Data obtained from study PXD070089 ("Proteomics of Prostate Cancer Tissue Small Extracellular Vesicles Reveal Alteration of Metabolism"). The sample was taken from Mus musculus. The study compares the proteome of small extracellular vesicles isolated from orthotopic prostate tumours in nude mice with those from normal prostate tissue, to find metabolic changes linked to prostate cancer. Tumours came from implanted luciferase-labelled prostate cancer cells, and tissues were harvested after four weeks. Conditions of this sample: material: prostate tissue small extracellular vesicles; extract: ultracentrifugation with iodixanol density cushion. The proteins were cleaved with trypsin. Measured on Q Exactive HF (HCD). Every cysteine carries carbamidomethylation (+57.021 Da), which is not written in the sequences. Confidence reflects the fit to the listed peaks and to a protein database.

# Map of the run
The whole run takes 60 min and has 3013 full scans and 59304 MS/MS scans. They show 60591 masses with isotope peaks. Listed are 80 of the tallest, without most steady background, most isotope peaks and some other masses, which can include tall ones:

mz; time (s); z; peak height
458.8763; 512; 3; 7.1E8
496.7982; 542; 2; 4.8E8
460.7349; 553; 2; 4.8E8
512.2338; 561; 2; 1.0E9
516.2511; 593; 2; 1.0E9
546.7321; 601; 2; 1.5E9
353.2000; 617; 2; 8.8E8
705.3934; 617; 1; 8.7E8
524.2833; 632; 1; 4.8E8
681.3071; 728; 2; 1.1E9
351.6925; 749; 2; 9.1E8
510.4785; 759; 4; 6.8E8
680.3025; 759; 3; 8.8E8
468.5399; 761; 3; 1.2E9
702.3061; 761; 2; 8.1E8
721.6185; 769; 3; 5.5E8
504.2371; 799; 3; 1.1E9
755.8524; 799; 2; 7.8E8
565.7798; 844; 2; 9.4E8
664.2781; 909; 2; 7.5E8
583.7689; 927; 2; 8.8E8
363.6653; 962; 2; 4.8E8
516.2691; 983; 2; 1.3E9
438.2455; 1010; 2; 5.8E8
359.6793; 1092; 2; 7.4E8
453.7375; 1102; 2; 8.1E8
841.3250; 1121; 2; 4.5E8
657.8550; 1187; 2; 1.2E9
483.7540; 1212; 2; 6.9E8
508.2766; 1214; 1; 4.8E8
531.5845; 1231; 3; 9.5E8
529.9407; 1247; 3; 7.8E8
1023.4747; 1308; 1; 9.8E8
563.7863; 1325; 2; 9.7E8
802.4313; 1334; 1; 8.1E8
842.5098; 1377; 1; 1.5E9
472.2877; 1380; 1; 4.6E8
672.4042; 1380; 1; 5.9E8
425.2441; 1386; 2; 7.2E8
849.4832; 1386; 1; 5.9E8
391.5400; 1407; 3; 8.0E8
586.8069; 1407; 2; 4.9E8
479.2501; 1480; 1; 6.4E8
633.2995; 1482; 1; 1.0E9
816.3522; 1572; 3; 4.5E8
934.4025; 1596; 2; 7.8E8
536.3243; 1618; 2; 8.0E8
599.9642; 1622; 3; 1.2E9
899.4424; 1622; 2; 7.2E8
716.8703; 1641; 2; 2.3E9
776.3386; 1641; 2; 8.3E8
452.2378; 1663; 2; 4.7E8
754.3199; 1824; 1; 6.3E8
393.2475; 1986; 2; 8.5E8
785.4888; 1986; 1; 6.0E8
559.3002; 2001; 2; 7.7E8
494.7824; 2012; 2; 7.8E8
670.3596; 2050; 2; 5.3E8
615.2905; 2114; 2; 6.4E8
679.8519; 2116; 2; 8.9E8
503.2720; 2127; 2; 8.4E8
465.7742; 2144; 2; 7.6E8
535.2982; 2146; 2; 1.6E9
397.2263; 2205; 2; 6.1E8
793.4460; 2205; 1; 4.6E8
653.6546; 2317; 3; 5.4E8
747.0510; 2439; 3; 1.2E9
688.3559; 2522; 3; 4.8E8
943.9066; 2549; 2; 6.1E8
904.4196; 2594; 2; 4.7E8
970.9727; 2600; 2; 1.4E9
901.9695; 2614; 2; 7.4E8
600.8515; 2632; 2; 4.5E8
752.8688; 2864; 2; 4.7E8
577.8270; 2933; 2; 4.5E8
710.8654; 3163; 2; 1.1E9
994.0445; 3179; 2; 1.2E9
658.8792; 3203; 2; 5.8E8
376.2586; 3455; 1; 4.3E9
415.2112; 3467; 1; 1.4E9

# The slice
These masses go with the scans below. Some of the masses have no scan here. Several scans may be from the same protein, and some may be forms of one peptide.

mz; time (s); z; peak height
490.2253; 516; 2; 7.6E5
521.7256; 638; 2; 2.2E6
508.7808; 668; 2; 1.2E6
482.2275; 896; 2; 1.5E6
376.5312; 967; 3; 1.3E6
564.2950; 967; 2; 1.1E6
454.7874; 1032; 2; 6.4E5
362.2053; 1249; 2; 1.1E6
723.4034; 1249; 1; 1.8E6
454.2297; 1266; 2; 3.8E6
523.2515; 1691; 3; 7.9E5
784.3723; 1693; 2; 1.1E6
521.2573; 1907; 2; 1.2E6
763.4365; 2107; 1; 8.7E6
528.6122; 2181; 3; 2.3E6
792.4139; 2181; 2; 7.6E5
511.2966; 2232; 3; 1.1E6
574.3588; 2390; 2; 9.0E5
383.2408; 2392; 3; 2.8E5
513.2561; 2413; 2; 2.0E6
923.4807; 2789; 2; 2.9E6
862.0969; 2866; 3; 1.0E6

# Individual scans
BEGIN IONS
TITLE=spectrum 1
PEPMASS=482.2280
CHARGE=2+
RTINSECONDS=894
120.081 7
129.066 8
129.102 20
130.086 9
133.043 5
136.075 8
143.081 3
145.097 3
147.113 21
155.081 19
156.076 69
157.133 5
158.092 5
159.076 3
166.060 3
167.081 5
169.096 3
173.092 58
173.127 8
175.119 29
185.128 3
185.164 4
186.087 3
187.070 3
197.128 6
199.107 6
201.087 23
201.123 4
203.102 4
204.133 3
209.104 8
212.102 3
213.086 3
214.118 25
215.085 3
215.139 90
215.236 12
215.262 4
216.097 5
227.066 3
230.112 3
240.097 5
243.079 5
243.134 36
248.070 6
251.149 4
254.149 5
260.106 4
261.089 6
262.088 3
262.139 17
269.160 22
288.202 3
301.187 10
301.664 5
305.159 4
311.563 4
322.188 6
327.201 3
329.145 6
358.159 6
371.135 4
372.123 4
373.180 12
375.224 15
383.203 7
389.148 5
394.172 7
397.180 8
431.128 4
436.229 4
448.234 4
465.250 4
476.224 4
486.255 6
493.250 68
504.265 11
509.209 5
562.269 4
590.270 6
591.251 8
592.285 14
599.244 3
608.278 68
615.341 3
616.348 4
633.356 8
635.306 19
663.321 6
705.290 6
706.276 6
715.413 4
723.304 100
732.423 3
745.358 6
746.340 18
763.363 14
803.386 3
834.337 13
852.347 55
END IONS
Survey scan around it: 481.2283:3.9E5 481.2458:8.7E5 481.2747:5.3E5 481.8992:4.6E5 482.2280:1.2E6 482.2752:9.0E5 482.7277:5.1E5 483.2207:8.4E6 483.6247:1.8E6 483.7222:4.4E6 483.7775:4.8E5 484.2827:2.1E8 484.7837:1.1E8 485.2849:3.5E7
Proposed sequence: AEQMELDK
Assignment confidence: 99%
From: Collagen alpha-5(VI) chain (Col6a5, A6H584)
Peak identities:
  129.102 y1-H2O
  130.086 y1-NH3
  147.113 y1
  173.092 a2
  201.087 b2
  262.139 y2
  329.145 b3
  373.180 y6-H2O 2+
  375.224 y3
  486.255 y4-H2O
  504.265 y4
  635.306 y5
  745.358 y6-H2O
  746.340 y6-NH3
  763.363 y6

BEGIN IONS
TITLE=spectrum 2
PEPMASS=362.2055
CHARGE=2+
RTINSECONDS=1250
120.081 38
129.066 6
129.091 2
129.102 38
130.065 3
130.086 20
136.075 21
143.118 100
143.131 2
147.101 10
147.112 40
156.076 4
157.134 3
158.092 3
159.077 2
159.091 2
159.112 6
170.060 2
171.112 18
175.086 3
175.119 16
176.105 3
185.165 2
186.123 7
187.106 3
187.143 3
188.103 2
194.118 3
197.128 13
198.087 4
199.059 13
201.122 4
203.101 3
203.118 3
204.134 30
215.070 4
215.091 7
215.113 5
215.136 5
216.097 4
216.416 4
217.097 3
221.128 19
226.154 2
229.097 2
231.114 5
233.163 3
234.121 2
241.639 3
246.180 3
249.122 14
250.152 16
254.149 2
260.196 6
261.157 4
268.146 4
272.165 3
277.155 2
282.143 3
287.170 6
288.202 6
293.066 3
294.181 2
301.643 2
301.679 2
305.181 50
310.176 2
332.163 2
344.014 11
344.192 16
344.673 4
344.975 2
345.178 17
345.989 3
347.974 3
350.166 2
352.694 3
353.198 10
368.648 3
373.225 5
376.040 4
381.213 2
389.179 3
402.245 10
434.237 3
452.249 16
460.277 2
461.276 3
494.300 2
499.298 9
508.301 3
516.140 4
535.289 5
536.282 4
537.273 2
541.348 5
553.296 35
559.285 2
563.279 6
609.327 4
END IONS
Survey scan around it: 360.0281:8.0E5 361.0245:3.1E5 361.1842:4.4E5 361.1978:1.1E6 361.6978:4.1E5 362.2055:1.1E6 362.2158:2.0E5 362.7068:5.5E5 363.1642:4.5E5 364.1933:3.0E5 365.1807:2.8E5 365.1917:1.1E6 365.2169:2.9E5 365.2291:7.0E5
Proposed sequence: GLTFTGK
Assignment confidence: 95%
From: Collagen alpha-5(VI) chain (Col6a5, A6H584)
Peak identities:
  120.081 F immonium
  129.102 y1-H2O
  130.086 y1-NH3
  143.118 a2
  147.112 y1
  159.077 internal-TG
  171.112 b2
  186.123 y2-H2O
  187.106 y2-NH3
  204.134 y2
  221.128 internal-TF-CO
  231.114 internal-TF-H2O
  249.122 internal-TF
  254.149 b3-H2O
  268.146 y5-H2O 2+
  277.155 y5 2+
  287.170 y3-H2O
  305.181 y3
  353.198 parent-H2O 2+
  434.237 y4-H2O
  452.249 y4
  535.289 y5-H2O
  553.296 y5
  559.285 b6-H2O

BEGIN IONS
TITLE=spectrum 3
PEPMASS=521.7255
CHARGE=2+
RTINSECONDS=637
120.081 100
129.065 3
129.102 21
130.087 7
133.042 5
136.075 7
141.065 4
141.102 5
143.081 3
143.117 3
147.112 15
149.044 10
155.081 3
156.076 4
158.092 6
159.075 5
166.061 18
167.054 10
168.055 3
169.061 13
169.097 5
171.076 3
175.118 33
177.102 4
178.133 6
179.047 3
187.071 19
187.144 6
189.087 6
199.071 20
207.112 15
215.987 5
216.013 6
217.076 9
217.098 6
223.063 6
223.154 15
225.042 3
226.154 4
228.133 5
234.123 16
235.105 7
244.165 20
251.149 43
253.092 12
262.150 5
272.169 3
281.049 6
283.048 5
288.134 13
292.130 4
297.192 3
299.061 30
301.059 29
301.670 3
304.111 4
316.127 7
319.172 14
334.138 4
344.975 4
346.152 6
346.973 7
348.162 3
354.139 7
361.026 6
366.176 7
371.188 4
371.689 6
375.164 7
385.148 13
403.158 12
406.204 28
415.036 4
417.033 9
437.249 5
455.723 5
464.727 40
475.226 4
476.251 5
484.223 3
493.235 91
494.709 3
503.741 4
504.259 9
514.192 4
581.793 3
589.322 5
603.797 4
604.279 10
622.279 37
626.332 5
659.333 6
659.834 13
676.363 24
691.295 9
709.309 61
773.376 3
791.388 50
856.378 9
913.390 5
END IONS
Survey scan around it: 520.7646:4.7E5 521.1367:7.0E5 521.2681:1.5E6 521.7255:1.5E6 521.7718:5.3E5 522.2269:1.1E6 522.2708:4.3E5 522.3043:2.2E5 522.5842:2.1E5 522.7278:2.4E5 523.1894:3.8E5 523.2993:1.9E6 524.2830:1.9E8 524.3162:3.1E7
Proposed sequence: EGFSESSGSR
Assignment confidence: 99%
From: Collagen alpha-5(VI) chain (Col6a5, A6H584)
Peak identities:
  120.081 F immonium
  158.092 y1-NH3
  159.075 a2
  169.061 b2-H2O
  175.118 y1
  187.071 b2
  262.150 y2
  292.130 internal-GFS
  304.111 internal-SES
  316.127 b3-H2O
  319.172 y3
  334.138 b3
  346.152 y7-H2O 2+
  403.158 b4-H2O
  406.204 y4
  475.226 y5-H2O
  493.235 y5
  622.279 y6
  691.295 y7-H2O
  709.309 y7
  856.378 y8
  913.390 y9

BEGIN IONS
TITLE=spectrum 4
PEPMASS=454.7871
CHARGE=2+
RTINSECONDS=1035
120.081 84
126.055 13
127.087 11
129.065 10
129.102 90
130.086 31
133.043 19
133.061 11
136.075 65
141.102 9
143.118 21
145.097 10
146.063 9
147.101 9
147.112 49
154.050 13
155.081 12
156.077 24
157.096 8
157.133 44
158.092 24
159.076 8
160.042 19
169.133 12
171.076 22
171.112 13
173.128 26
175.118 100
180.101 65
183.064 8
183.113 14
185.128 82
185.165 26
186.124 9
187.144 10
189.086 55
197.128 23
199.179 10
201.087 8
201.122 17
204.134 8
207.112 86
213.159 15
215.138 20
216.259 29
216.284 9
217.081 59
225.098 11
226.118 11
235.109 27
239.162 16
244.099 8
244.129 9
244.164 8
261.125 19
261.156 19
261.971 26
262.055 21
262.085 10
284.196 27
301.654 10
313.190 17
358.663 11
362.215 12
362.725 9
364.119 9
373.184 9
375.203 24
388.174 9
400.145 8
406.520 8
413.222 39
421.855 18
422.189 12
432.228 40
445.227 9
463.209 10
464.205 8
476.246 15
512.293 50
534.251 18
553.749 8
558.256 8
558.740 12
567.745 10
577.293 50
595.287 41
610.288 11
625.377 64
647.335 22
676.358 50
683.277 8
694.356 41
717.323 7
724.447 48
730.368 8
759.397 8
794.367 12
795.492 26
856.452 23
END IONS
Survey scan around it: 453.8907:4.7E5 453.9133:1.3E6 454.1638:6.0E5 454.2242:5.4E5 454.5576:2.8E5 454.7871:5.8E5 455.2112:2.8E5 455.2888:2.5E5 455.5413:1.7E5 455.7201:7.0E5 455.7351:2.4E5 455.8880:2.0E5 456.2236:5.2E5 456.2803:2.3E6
Proposed sequence: IAVLVTHR
Assignment confidence: 99%
From: Collagen alpha-5(VI) chain (Col6a5, A6H584) (or a close relative)
Peak identities:
  157.133 a2
  158.092 y1-NH3
  175.118 y1
  185.128 b2
  284.196 b3
  313.190 y5 2+
  362.725 y6 2+
  413.222 y3
  512.293 y4
  625.377 y5
  724.447 y6
  795.492 y7

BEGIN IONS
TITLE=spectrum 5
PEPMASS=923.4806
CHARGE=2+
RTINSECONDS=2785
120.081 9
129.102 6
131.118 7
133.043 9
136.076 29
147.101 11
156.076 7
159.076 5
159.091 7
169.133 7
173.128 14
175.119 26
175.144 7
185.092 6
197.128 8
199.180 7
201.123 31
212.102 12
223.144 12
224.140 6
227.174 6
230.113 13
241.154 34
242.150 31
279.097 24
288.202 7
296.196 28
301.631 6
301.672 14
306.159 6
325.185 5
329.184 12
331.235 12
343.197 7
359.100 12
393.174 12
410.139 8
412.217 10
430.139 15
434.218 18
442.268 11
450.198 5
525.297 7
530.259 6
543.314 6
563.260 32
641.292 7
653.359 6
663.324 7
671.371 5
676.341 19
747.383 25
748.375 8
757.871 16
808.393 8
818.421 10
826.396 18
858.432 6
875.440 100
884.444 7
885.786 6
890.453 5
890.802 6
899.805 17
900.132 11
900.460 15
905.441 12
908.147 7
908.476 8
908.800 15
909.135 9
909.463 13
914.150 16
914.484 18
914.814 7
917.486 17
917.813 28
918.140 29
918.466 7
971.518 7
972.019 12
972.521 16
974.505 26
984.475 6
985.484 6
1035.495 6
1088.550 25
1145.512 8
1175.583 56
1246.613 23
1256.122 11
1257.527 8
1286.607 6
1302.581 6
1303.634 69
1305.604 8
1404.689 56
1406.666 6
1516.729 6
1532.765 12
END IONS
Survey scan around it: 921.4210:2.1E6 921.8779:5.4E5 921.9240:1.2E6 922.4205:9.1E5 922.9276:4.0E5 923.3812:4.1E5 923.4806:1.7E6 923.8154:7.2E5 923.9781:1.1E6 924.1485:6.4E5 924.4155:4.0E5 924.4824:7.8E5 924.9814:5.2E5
Proposed sequence: LSLQTGASNVGAAIEQMR
Assignment confidence: 99%
From: Collagen alpha-5(VI) chain (Col6a5, A6H584)
Peak identities:
  159.076 internal-TG
  173.128 a2
  175.119 y1
  201.123 b2
  212.102 internal-QT-H2O
  230.113 internal-QT
  242.150 internal-LQ
  296.196 b3-H2O
  306.159 y2
  325.185 internal-LQT-H2O
  329.184 internal-SLQ
  343.197 internal-LQT
  434.218 y3
  442.268 b4
  525.297 b5-H2O
  543.314 b5
  563.260 y4
  653.359 b7-H2O
  671.371 b7
  676.341 y5
  747.383 y6
  757.871 y15-H2O 2+
  818.421 y7
  858.432 y17-NH3 2+
  875.440 y8
  914.484 parent-H2O 2+
  971.518 b10
  974.505 y9
  1088.550 y10
  1175.583 y11
  1246.613 y12
  1286.607 y13-NH3
  1303.634 y13
  1404.689 y14
  1532.765 y15

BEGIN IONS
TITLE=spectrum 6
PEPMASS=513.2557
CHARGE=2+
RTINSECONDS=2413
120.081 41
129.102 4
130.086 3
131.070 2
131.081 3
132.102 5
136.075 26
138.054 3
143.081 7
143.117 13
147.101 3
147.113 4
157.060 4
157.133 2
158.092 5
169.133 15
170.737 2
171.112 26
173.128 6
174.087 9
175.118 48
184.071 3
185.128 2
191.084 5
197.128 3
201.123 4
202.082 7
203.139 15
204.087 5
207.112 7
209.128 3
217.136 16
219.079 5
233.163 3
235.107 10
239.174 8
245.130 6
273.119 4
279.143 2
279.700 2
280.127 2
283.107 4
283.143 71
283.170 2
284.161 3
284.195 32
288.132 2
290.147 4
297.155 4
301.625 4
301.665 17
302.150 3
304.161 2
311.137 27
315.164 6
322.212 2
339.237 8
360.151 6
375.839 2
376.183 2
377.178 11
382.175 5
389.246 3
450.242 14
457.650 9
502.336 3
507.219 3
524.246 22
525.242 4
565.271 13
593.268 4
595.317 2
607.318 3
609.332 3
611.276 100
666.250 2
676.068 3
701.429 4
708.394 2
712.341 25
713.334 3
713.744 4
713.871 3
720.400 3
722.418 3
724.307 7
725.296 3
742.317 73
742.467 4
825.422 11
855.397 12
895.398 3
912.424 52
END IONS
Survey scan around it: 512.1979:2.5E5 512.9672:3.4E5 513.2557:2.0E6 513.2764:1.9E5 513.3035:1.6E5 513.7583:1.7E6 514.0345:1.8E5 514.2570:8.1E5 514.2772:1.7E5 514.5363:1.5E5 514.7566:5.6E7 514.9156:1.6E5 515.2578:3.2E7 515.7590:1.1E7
Proposed sequence: LGLMSFSDR
Assignment confidence: 90%
From: Collagen alpha-5(VI) chain (Col6a5, A6H584)
Peak identities:
  120.081 F immonium
  143.117 a2
  158.092 y1-NH3
  171.112 b2
  175.118 y1
  191.084 internal-MS-CO
  207.112 internal-SF-CO
  217.136 internal-LM-CO
  219.079 internal-MS
  235.107 internal-SF
  245.130 internal-LM
  273.119 y2-NH3
  284.195 b3
  290.147 y2
  302.150 internal-GLM
  360.151 y3-NH3
  377.178 y3
  507.219 y4-NH3
  524.246 y4
  593.268 y5-H2O
  611.276 y5
  724.307 y6-H2O
  725.296 y6-NH3
  742.317 y6
  855.397 y7
  895.398 y8-NH3
  912.424 y8

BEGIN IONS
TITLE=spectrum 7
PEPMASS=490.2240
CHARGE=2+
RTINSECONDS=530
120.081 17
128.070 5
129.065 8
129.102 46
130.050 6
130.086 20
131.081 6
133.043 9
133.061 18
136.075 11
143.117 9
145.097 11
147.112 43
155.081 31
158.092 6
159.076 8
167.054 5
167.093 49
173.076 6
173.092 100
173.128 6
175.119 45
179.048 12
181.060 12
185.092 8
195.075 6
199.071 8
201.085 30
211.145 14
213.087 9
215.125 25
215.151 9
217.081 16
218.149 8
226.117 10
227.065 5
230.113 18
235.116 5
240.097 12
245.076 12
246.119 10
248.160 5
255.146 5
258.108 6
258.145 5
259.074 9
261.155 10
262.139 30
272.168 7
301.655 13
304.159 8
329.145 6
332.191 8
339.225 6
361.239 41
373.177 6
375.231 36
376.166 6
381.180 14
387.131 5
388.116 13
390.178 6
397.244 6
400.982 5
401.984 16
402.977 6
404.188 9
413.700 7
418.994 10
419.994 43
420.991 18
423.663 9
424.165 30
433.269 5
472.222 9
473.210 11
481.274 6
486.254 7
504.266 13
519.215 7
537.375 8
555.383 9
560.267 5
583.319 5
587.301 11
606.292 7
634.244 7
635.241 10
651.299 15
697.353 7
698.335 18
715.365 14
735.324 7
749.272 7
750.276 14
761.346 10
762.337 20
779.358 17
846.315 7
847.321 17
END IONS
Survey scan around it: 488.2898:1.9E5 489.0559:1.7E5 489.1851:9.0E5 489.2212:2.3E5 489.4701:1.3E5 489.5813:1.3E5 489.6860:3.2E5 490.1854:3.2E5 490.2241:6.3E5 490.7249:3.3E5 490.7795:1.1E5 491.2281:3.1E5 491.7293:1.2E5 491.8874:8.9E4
Against scan 1, the neutral mass is about 15.99 Da heavier. The peaks in common include that scan's b2, b3, y1, y2 and y4. Moved by the same mass: that scan's y5 to 651.299, y6 to 779.358.
Proposed sequence: AEQM[Oxidation]ELDK
Assignment confidence: 99%
From: Collagen alpha-5(VI) chain (Col6a5, A6H584)
Peak identities:
  129.102 y1-H2O
  130.086 y1-NH3
  147.112 y1
  173.092 a2
  201.085 b2
  262.139 y2
  329.145 b3
  381.180 y6-H2O 2+
  486.254 y4-H2O
  504.266 y4
  587.301 y5-CH4SO
  651.299 y5
  715.365 y6-CH4SO
  761.346 y6-H2O
  762.337 y6-NH3
  779.358 y6

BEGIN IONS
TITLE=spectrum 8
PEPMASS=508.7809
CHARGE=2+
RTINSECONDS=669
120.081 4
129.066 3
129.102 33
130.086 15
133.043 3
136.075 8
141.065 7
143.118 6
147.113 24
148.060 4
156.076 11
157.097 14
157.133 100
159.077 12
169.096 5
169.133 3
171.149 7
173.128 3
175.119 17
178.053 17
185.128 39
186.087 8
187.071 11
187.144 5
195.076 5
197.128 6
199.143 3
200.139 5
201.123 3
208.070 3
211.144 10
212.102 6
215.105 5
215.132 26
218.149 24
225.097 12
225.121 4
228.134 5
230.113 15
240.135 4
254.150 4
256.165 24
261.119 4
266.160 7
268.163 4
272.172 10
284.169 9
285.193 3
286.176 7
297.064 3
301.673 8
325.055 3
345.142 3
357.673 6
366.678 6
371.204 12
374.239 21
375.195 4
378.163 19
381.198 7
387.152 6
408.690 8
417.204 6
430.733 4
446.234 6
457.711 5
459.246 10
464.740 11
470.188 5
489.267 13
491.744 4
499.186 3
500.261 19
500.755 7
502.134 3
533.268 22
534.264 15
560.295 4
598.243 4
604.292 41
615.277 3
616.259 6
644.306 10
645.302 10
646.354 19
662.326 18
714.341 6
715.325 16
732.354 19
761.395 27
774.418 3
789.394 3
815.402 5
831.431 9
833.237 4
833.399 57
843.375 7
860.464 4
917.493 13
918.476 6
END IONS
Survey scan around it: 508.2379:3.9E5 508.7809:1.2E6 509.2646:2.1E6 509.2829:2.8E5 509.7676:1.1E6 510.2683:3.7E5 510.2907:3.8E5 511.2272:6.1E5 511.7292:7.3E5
Proposed sequence: VGVVQYSHK
Assignment confidence: 99%
From: Collagen alpha-5(VI) chain (Col6a5, A6H584)
Peak identities:
  129.102 a2
  130.086 y1-NH3
  136.075 Y immonium
  147.113 y1
  157.097 b2
  256.165 b3
  266.160 y2-H2O
  284.169 y2
  371.204 y3
  381.198 y6 2+
  430.733 y7 2+
  459.246 y8 2+
  500.261 parent-NH3 2+
  534.264 y4
  644.306 y5-H2O
  645.302 y5-NH3
  646.354 b6
  662.326 y5
  761.395 y6
  860.464 y7
  917.493 y8

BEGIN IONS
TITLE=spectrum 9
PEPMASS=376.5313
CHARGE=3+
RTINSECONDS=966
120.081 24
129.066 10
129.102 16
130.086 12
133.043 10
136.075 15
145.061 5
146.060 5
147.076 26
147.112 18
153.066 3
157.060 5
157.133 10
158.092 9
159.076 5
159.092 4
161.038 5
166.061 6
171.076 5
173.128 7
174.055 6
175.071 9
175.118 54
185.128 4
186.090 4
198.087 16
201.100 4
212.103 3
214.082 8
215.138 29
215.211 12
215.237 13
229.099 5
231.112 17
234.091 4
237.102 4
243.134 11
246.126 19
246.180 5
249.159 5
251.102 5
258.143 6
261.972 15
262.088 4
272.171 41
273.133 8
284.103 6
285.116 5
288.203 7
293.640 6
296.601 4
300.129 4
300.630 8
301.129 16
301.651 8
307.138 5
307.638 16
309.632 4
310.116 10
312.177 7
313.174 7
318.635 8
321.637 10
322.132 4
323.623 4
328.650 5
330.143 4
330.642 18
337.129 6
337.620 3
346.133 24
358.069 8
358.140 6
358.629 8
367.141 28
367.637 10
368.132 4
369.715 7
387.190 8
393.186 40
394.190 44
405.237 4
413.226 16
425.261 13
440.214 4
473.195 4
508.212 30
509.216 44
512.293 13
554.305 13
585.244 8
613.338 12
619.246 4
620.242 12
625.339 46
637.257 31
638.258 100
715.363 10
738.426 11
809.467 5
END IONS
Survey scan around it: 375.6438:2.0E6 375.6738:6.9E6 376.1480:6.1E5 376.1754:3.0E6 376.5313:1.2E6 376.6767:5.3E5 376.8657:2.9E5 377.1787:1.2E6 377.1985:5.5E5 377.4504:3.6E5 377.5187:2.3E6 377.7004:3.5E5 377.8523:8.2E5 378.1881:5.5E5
Proposed sequence: SSGSAIAEHLR
Assignment confidence: 99%
From: Collagen alpha-5(VI) chain (Col6a5, A6H584)
Peak identities:
  147.076 a2
  157.060 b2-H2O
  158.092 y1-NH3
  175.071 b2
  175.118 y1
  214.082 b3-H2O
  288.203 y2
  313.174 y5 2+
  369.715 y6 2+
  405.237 y7 2+
  425.261 y3
  554.305 y4
  625.339 y5
  738.426 y6
  809.467 y7

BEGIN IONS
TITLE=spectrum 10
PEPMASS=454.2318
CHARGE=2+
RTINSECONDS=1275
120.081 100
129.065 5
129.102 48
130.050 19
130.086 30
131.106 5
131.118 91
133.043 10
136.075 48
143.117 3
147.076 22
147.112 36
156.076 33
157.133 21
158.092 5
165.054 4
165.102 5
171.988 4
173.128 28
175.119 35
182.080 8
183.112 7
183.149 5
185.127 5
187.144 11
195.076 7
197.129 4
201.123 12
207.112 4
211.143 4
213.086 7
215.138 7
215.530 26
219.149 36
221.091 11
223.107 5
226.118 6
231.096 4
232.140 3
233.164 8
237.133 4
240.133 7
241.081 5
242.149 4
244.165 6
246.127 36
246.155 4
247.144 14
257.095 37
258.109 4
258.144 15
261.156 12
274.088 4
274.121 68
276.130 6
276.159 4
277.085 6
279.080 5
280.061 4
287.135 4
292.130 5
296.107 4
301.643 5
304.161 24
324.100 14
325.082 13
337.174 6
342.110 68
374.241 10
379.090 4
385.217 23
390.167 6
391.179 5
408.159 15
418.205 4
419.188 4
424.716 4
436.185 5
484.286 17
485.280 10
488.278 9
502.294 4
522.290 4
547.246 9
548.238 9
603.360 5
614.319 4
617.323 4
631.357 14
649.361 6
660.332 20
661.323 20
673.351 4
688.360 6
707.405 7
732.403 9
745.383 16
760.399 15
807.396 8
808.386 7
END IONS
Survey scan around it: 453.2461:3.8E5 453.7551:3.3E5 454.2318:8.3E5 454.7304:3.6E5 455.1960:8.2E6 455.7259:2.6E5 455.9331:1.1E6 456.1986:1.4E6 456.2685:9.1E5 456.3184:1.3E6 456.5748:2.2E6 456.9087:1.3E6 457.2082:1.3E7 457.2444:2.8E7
Proposed sequence: EEFQLNK
Assignment confidence: 99%
From: Collagen alpha-5(VI) chain (Col6a5, A6H584)
Peak identities:
  120.081 F immonium
  129.102 y1-H2O
  130.086 y1-NH3
  147.112 y1
  231.096 a2
  241.081 b2-H2O
  261.156 y2
  374.241 y3
  484.286 y4-H2O
  485.280 y4-NH3
  502.294 y4
  649.361 y5
  760.399 y6-H2O

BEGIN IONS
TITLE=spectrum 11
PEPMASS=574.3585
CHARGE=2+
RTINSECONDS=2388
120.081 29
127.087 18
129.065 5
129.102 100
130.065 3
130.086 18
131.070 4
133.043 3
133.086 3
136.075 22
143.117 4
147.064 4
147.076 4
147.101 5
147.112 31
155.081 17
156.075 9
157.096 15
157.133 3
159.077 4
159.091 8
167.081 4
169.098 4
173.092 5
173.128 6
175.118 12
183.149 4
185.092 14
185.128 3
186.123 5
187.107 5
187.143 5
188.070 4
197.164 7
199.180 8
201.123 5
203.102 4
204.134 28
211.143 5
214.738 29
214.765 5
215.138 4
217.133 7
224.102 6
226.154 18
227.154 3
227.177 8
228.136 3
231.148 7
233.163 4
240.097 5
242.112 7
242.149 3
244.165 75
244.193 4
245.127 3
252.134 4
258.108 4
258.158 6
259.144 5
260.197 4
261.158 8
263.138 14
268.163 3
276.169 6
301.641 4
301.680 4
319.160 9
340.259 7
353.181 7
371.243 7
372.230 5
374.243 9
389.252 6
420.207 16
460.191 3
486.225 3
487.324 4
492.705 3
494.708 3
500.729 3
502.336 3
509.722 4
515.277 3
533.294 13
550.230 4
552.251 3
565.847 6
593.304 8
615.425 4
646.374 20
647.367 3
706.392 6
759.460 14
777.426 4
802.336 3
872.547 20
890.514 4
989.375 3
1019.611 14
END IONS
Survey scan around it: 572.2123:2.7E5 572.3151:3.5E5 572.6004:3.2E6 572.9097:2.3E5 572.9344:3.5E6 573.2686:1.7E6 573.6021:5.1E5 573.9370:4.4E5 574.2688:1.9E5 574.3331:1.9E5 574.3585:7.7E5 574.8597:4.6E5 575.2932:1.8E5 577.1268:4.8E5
Proposed sequence: KFLILLTDGK
Assignment confidence: 99%
From: Collagen alpha-5(VI) chain (Col6a5, A6H584)
Peak identities:
  120.081 F immonium
  129.102 y1-H2O
  130.086 y1-NH3
  147.112 y1
  186.123 y2-H2O
  187.107 y2-NH3
  204.134 y2
  258.158 b2-H2O
  259.144 b2-NH3
  276.169 b2
  319.160 y3
  340.259 internal-LIL
  371.243 b3-H2O
  372.230 b3-NH3
  374.243 internal-FLI
  389.252 b3
  420.207 y4
  487.324 internal-FLIL
  502.336 b4
  515.277 y5-H2O
  533.294 y5
  565.847 parent-NH3 2+
  615.425 b5
  646.374 y6
  759.460 y7
  872.547 y8
  1019.611 y9

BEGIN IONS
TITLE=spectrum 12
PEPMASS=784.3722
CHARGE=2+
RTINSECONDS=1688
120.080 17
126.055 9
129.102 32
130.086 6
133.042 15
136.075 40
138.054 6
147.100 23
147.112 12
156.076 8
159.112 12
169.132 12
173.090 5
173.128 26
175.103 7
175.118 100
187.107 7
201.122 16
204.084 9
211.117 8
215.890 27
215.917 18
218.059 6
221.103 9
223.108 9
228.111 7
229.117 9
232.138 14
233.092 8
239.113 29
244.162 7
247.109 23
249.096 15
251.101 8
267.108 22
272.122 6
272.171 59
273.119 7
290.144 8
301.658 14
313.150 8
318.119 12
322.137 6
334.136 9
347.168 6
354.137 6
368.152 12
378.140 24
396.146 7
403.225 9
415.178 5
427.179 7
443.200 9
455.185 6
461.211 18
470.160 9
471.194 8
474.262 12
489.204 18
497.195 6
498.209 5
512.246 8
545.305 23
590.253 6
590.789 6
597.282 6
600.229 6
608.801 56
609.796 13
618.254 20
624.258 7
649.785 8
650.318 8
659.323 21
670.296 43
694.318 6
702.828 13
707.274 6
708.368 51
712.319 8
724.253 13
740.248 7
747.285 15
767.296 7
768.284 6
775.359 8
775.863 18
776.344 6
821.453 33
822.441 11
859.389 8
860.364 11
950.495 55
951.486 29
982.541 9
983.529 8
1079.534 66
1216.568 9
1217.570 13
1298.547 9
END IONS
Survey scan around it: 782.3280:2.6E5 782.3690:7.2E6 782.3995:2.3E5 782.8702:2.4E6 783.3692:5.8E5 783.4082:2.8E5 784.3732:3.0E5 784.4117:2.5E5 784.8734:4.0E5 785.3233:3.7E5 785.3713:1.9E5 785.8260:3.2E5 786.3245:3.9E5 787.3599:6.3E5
Proposed sequence: YSTHEEIYAAIDR
Assignment confidence: 99%
From: Collagen alpha-5(VI) chain (Col6a5, A6H584)
Peak identities:
  136.075 Y immonium
  175.118 y1
  201.122 internal-ID-CO
  211.117 internal-TH-CO
  221.103 internal-TH-H2O
  223.108 a2
  229.117 internal-ID
  233.092 b2-H2O
  239.113 internal-TH
  249.096 internal-HE-H2O
  251.101 b2
  267.108 internal-HE
  273.119 y2-NH3
  290.144 y2
  334.136 b3-H2O
  368.152 internal-THE
  403.225 y3
  455.185 internal-STHE
  461.211 a4
  471.194 b4-H2O
  474.262 y4
  489.204 b4
  497.195 internal-THEE
  545.305 y5
  590.253 a5
  600.229 b5-H2O
  608.801 y10 2+
  618.254 b5
  650.318 y11-H2O 2+
  659.323 y11 2+
  694.318 y12-NH3 2+
  702.828 y12 2+
  708.368 y6
  747.285 b6
  775.359 parent-H2O 2+
  775.863 parent-NH3 2+
  821.453 y7
  860.364 b7
  950.495 y8
  1079.534 y9

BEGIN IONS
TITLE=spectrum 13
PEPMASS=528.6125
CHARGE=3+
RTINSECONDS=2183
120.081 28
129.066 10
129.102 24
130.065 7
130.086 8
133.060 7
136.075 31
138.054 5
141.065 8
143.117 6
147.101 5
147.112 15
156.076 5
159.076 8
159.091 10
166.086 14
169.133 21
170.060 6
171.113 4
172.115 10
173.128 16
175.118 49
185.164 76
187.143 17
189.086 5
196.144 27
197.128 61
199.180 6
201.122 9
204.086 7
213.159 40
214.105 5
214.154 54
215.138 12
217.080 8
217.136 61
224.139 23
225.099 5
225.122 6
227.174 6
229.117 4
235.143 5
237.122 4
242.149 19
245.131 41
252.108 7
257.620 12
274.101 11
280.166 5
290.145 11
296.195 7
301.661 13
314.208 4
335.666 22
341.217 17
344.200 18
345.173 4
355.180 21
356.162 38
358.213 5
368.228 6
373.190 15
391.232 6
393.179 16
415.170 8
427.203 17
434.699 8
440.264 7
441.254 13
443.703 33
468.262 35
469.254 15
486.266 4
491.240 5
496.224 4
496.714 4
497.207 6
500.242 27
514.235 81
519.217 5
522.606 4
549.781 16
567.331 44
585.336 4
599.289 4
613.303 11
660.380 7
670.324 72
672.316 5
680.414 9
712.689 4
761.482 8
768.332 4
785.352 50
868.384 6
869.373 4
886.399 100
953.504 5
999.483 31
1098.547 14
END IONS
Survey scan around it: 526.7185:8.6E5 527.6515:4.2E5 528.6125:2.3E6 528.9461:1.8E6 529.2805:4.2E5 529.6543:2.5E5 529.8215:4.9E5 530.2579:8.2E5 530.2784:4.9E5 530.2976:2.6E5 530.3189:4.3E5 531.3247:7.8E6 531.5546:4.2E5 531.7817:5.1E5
Proposed sequence: QLMIVITDGVSHDR
Assignment confidence: 99%
From: Collagen alpha-5(VI) chain (Col6a5, A6H584)
Peak identities:
  175.118 y1
  185.164 internal-IV-CO
  187.143 internal-IT-CO
  189.086 internal-TD-CO
  197.128 internal-IT-H2O
  213.159 internal-IV
  214.105 y3 2+
  214.154 a2
  215.138 internal-IT
  217.080 internal-TD
  217.136 internal-LM-CO
  224.139 b2-H2O
  225.099 internal-SH
  225.122 b2-NH3
  242.149 b2
  245.131 internal-LM
  257.620 y4 2+
  274.101 internal-TDG
  290.145 y2
  296.195 internal-VIT-H2O
  314.208 internal-VIT
  335.666 y6 2+
  344.200 internal-MIV
  355.180 b3-H2O
  356.162 b3-NH3
  358.213 internal-LMI
  373.190 b3
  393.179 y7 2+
  427.203 y3
  434.699 y8-H2O 2+
  443.703 y8 2+
  468.262 b4-H2O
  491.240 y9-H2O 2+
  496.224 y4-H2O
  497.207 y4-NH3
  500.242 y9 2+
  514.235 y4
  522.606 parent-H2O 3+
  549.781 y10 2+
  567.331 b5-H2O
  585.336 b5
  613.303 y5
  670.324 y6
  680.414 b6-H2O
  785.352 y7
  868.384 y8-H2O
  869.373 y8-NH3
  886.399 y8
  953.504 b9-H2O
  999.483 y9
  1098.547 y10

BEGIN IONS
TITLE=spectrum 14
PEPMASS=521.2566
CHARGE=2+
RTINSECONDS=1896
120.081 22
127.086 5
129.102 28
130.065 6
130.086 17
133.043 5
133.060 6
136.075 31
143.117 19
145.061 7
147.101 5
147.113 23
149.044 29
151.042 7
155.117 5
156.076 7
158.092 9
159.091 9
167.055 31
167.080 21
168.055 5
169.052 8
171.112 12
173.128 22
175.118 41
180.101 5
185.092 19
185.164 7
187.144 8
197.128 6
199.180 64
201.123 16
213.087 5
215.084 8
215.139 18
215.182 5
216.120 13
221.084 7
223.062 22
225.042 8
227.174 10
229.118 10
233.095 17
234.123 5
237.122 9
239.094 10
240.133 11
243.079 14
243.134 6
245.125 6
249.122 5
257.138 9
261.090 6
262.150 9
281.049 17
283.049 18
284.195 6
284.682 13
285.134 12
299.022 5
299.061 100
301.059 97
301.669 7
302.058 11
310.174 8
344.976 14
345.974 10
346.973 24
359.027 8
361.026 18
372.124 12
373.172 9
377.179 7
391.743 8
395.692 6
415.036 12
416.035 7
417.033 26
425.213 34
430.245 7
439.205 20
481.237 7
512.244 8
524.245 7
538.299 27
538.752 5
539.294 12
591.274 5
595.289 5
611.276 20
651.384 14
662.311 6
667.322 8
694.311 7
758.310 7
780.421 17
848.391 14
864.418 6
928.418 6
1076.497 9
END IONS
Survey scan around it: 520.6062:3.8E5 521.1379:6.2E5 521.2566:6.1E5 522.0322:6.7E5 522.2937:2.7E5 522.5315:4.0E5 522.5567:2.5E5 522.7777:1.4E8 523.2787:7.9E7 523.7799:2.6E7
Against scan 6, this peptide measures about 16.00 Da heavier. Shared peaks include that scan's b2, b3, y1, y3, y4 and y5. Moved by the same mass: that scan's y6 to 758.310, y8 to 928.418.
Proposed sequence: LGLM[Oxidation]SFSDR
Assignment confidence: 90%
From: Collagen alpha-5(VI) chain (Col6a5, A6H584)
Peak identities:
  120.081 F immonium
  143.117 a2
  158.092 y1-NH3
  171.112 b2
  175.118 y1
  284.195 b3
  377.179 y3
  512.244 parent-H2O 2+
  524.245 y4
  611.276 y5
  694.311 y6-CH4SO
  758.310 y6
  864.418 y8-CH4SO
  928.418 y8

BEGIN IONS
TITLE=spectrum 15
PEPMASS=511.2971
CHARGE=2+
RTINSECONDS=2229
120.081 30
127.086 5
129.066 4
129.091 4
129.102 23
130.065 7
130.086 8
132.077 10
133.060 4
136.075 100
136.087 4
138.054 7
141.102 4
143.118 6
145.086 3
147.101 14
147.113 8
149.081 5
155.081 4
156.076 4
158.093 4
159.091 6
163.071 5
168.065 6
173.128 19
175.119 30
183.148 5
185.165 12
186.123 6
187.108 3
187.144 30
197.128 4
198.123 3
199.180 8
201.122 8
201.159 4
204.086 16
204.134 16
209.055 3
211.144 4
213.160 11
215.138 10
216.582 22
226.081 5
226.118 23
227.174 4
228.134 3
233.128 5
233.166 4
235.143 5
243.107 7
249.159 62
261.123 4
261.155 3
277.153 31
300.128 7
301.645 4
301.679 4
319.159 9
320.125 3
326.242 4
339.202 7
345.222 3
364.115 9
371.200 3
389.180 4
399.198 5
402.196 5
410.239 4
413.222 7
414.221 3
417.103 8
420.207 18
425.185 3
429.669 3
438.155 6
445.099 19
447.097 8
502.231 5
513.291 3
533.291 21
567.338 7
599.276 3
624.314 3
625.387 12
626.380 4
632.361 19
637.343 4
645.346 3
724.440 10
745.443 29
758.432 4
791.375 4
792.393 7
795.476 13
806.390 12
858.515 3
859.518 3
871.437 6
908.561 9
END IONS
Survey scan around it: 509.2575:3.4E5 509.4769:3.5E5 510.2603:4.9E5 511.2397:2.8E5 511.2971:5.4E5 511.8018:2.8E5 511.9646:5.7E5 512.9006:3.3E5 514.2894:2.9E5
Proposed sequence: YLIVLTDGK
Assignment confidence: 90%
From: Collagen alpha-5(VI) chain (Col6a5, A6H584)
Peak identities:
  129.102 y1-H2O
  130.086 y1-NH3
  136.075 Y immonium
  147.113 y1
  186.123 y2-H2O
  187.108 y2-NH3
  204.134 y2
  249.159 a2
  277.153 b2
  319.159 y3
  326.242 internal-LIV
  402.196 y4-H2O
  420.207 y4
  533.291 y5
  632.361 y6
  745.443 y7

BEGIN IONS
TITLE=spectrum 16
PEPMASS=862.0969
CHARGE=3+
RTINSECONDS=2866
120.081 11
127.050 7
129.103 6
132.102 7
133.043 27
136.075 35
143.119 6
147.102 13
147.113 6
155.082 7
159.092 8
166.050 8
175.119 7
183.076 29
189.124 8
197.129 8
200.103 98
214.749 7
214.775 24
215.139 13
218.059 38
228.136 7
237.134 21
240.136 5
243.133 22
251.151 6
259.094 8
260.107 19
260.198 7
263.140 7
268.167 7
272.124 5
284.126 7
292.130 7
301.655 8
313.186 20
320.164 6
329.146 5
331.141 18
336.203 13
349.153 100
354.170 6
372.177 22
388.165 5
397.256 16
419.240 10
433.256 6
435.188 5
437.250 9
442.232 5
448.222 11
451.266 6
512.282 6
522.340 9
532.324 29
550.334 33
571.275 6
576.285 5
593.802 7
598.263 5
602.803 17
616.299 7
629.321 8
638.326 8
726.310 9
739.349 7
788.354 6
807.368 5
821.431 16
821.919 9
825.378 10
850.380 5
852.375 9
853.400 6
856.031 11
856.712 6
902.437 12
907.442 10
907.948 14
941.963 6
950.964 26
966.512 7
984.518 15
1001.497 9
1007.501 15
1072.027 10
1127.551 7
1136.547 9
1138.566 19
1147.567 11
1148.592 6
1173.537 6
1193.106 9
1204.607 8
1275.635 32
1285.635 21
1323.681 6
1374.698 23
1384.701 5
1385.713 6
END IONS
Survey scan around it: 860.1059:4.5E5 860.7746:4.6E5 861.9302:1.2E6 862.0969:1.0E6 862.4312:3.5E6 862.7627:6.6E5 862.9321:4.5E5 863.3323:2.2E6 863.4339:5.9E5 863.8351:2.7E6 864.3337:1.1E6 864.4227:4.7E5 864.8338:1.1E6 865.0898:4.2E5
Proposed sequence: AQLEEISGDGSLVFHVENFDHLK
Assignment confidence: 99%
From: Collagen alpha-5(VI) chain (Col6a5, A6H584)
Peak identities:
  120.081 F immonium
  129.103 y1-H2O
  147.113 y1
  183.076 b2-NH3
  200.103 b2
  260.198 y2
  313.186 b3
  372.177 internal-LEE
  397.256 y3
  442.232 b4
  512.282 y4
  571.275 b5
  821.431 y14 2+
  902.437 y7
  907.442 y16 2+
  907.948 y16 2+ 13C
  941.963 y17-H2O 2+
  950.964 y17 2+
  1001.497 y8
  1007.501 y18 2+
  1072.027 y19 2+
  1127.551 y20-H2O 2+
  1136.547 y20 2+
  1138.566 y9
  1193.106 y21 2+
  1285.635 y10
  1384.701 y11
  1385.713 y11 13C

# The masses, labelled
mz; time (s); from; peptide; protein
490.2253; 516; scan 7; AEQM[Oxidation]ELDK; Col6a5
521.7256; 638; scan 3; EGFSESSGSR; Col6a5
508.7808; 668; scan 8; VGVVQYSHK; Col6a5
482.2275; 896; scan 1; AEQMELDK; Col6a5
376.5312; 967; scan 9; SSGSAIAEHLR; Col6a5
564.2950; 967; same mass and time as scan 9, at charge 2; SSGSAIAEHLR; Col6a5
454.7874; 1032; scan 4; IAVLVTHR; Col6a5 (or a close relative)
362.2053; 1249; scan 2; GLTFTGK; Col6a5
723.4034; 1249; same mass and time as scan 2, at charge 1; GLTFTGK; Col6a5
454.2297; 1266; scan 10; EEFQLNK; Col6a5
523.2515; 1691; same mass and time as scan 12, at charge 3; YSTHEEIYAAIDR; Col6a5
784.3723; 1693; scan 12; YSTHEEIYAAIDR; Col6a5
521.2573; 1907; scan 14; LGLM[Oxidation]SFSDR; Col6a5
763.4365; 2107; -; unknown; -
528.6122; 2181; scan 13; QLMIVITDGVSHDR; Col6a5
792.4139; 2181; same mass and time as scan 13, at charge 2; QLMIVITDGVSHDR; Col6a5
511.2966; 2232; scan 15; YLIVLTDGK; Col6a5
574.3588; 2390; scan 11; KFLILLTDGK; Col6a5
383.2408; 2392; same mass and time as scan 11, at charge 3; KFLILLTDGK; Col6a5
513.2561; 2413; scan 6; LGLMSFSDR; Col6a5
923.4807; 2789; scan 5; LSLQTGASNVGAAIEQMR; Col6a5
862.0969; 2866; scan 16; AQLEEISGDGSLVFHVENFDHLK; Col6a5

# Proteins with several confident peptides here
- Scans 1, 2, 3, 4, 5, 6, 7, 8, 9, 10, 11, 12, 13, 14, 15 and 16: 14 peptides of Collagen alpha-5(VI) chain (Col6a5, A6H584). These scans cover residues 306-314, 337-354, 356-365, 373-380, 457-464, 513-521, 549-555, 578-586, 710-729, 762-771, 801-823, 904-914 and 950-963 of its 2640 residues. 1 of the peptides could also come from a close relative.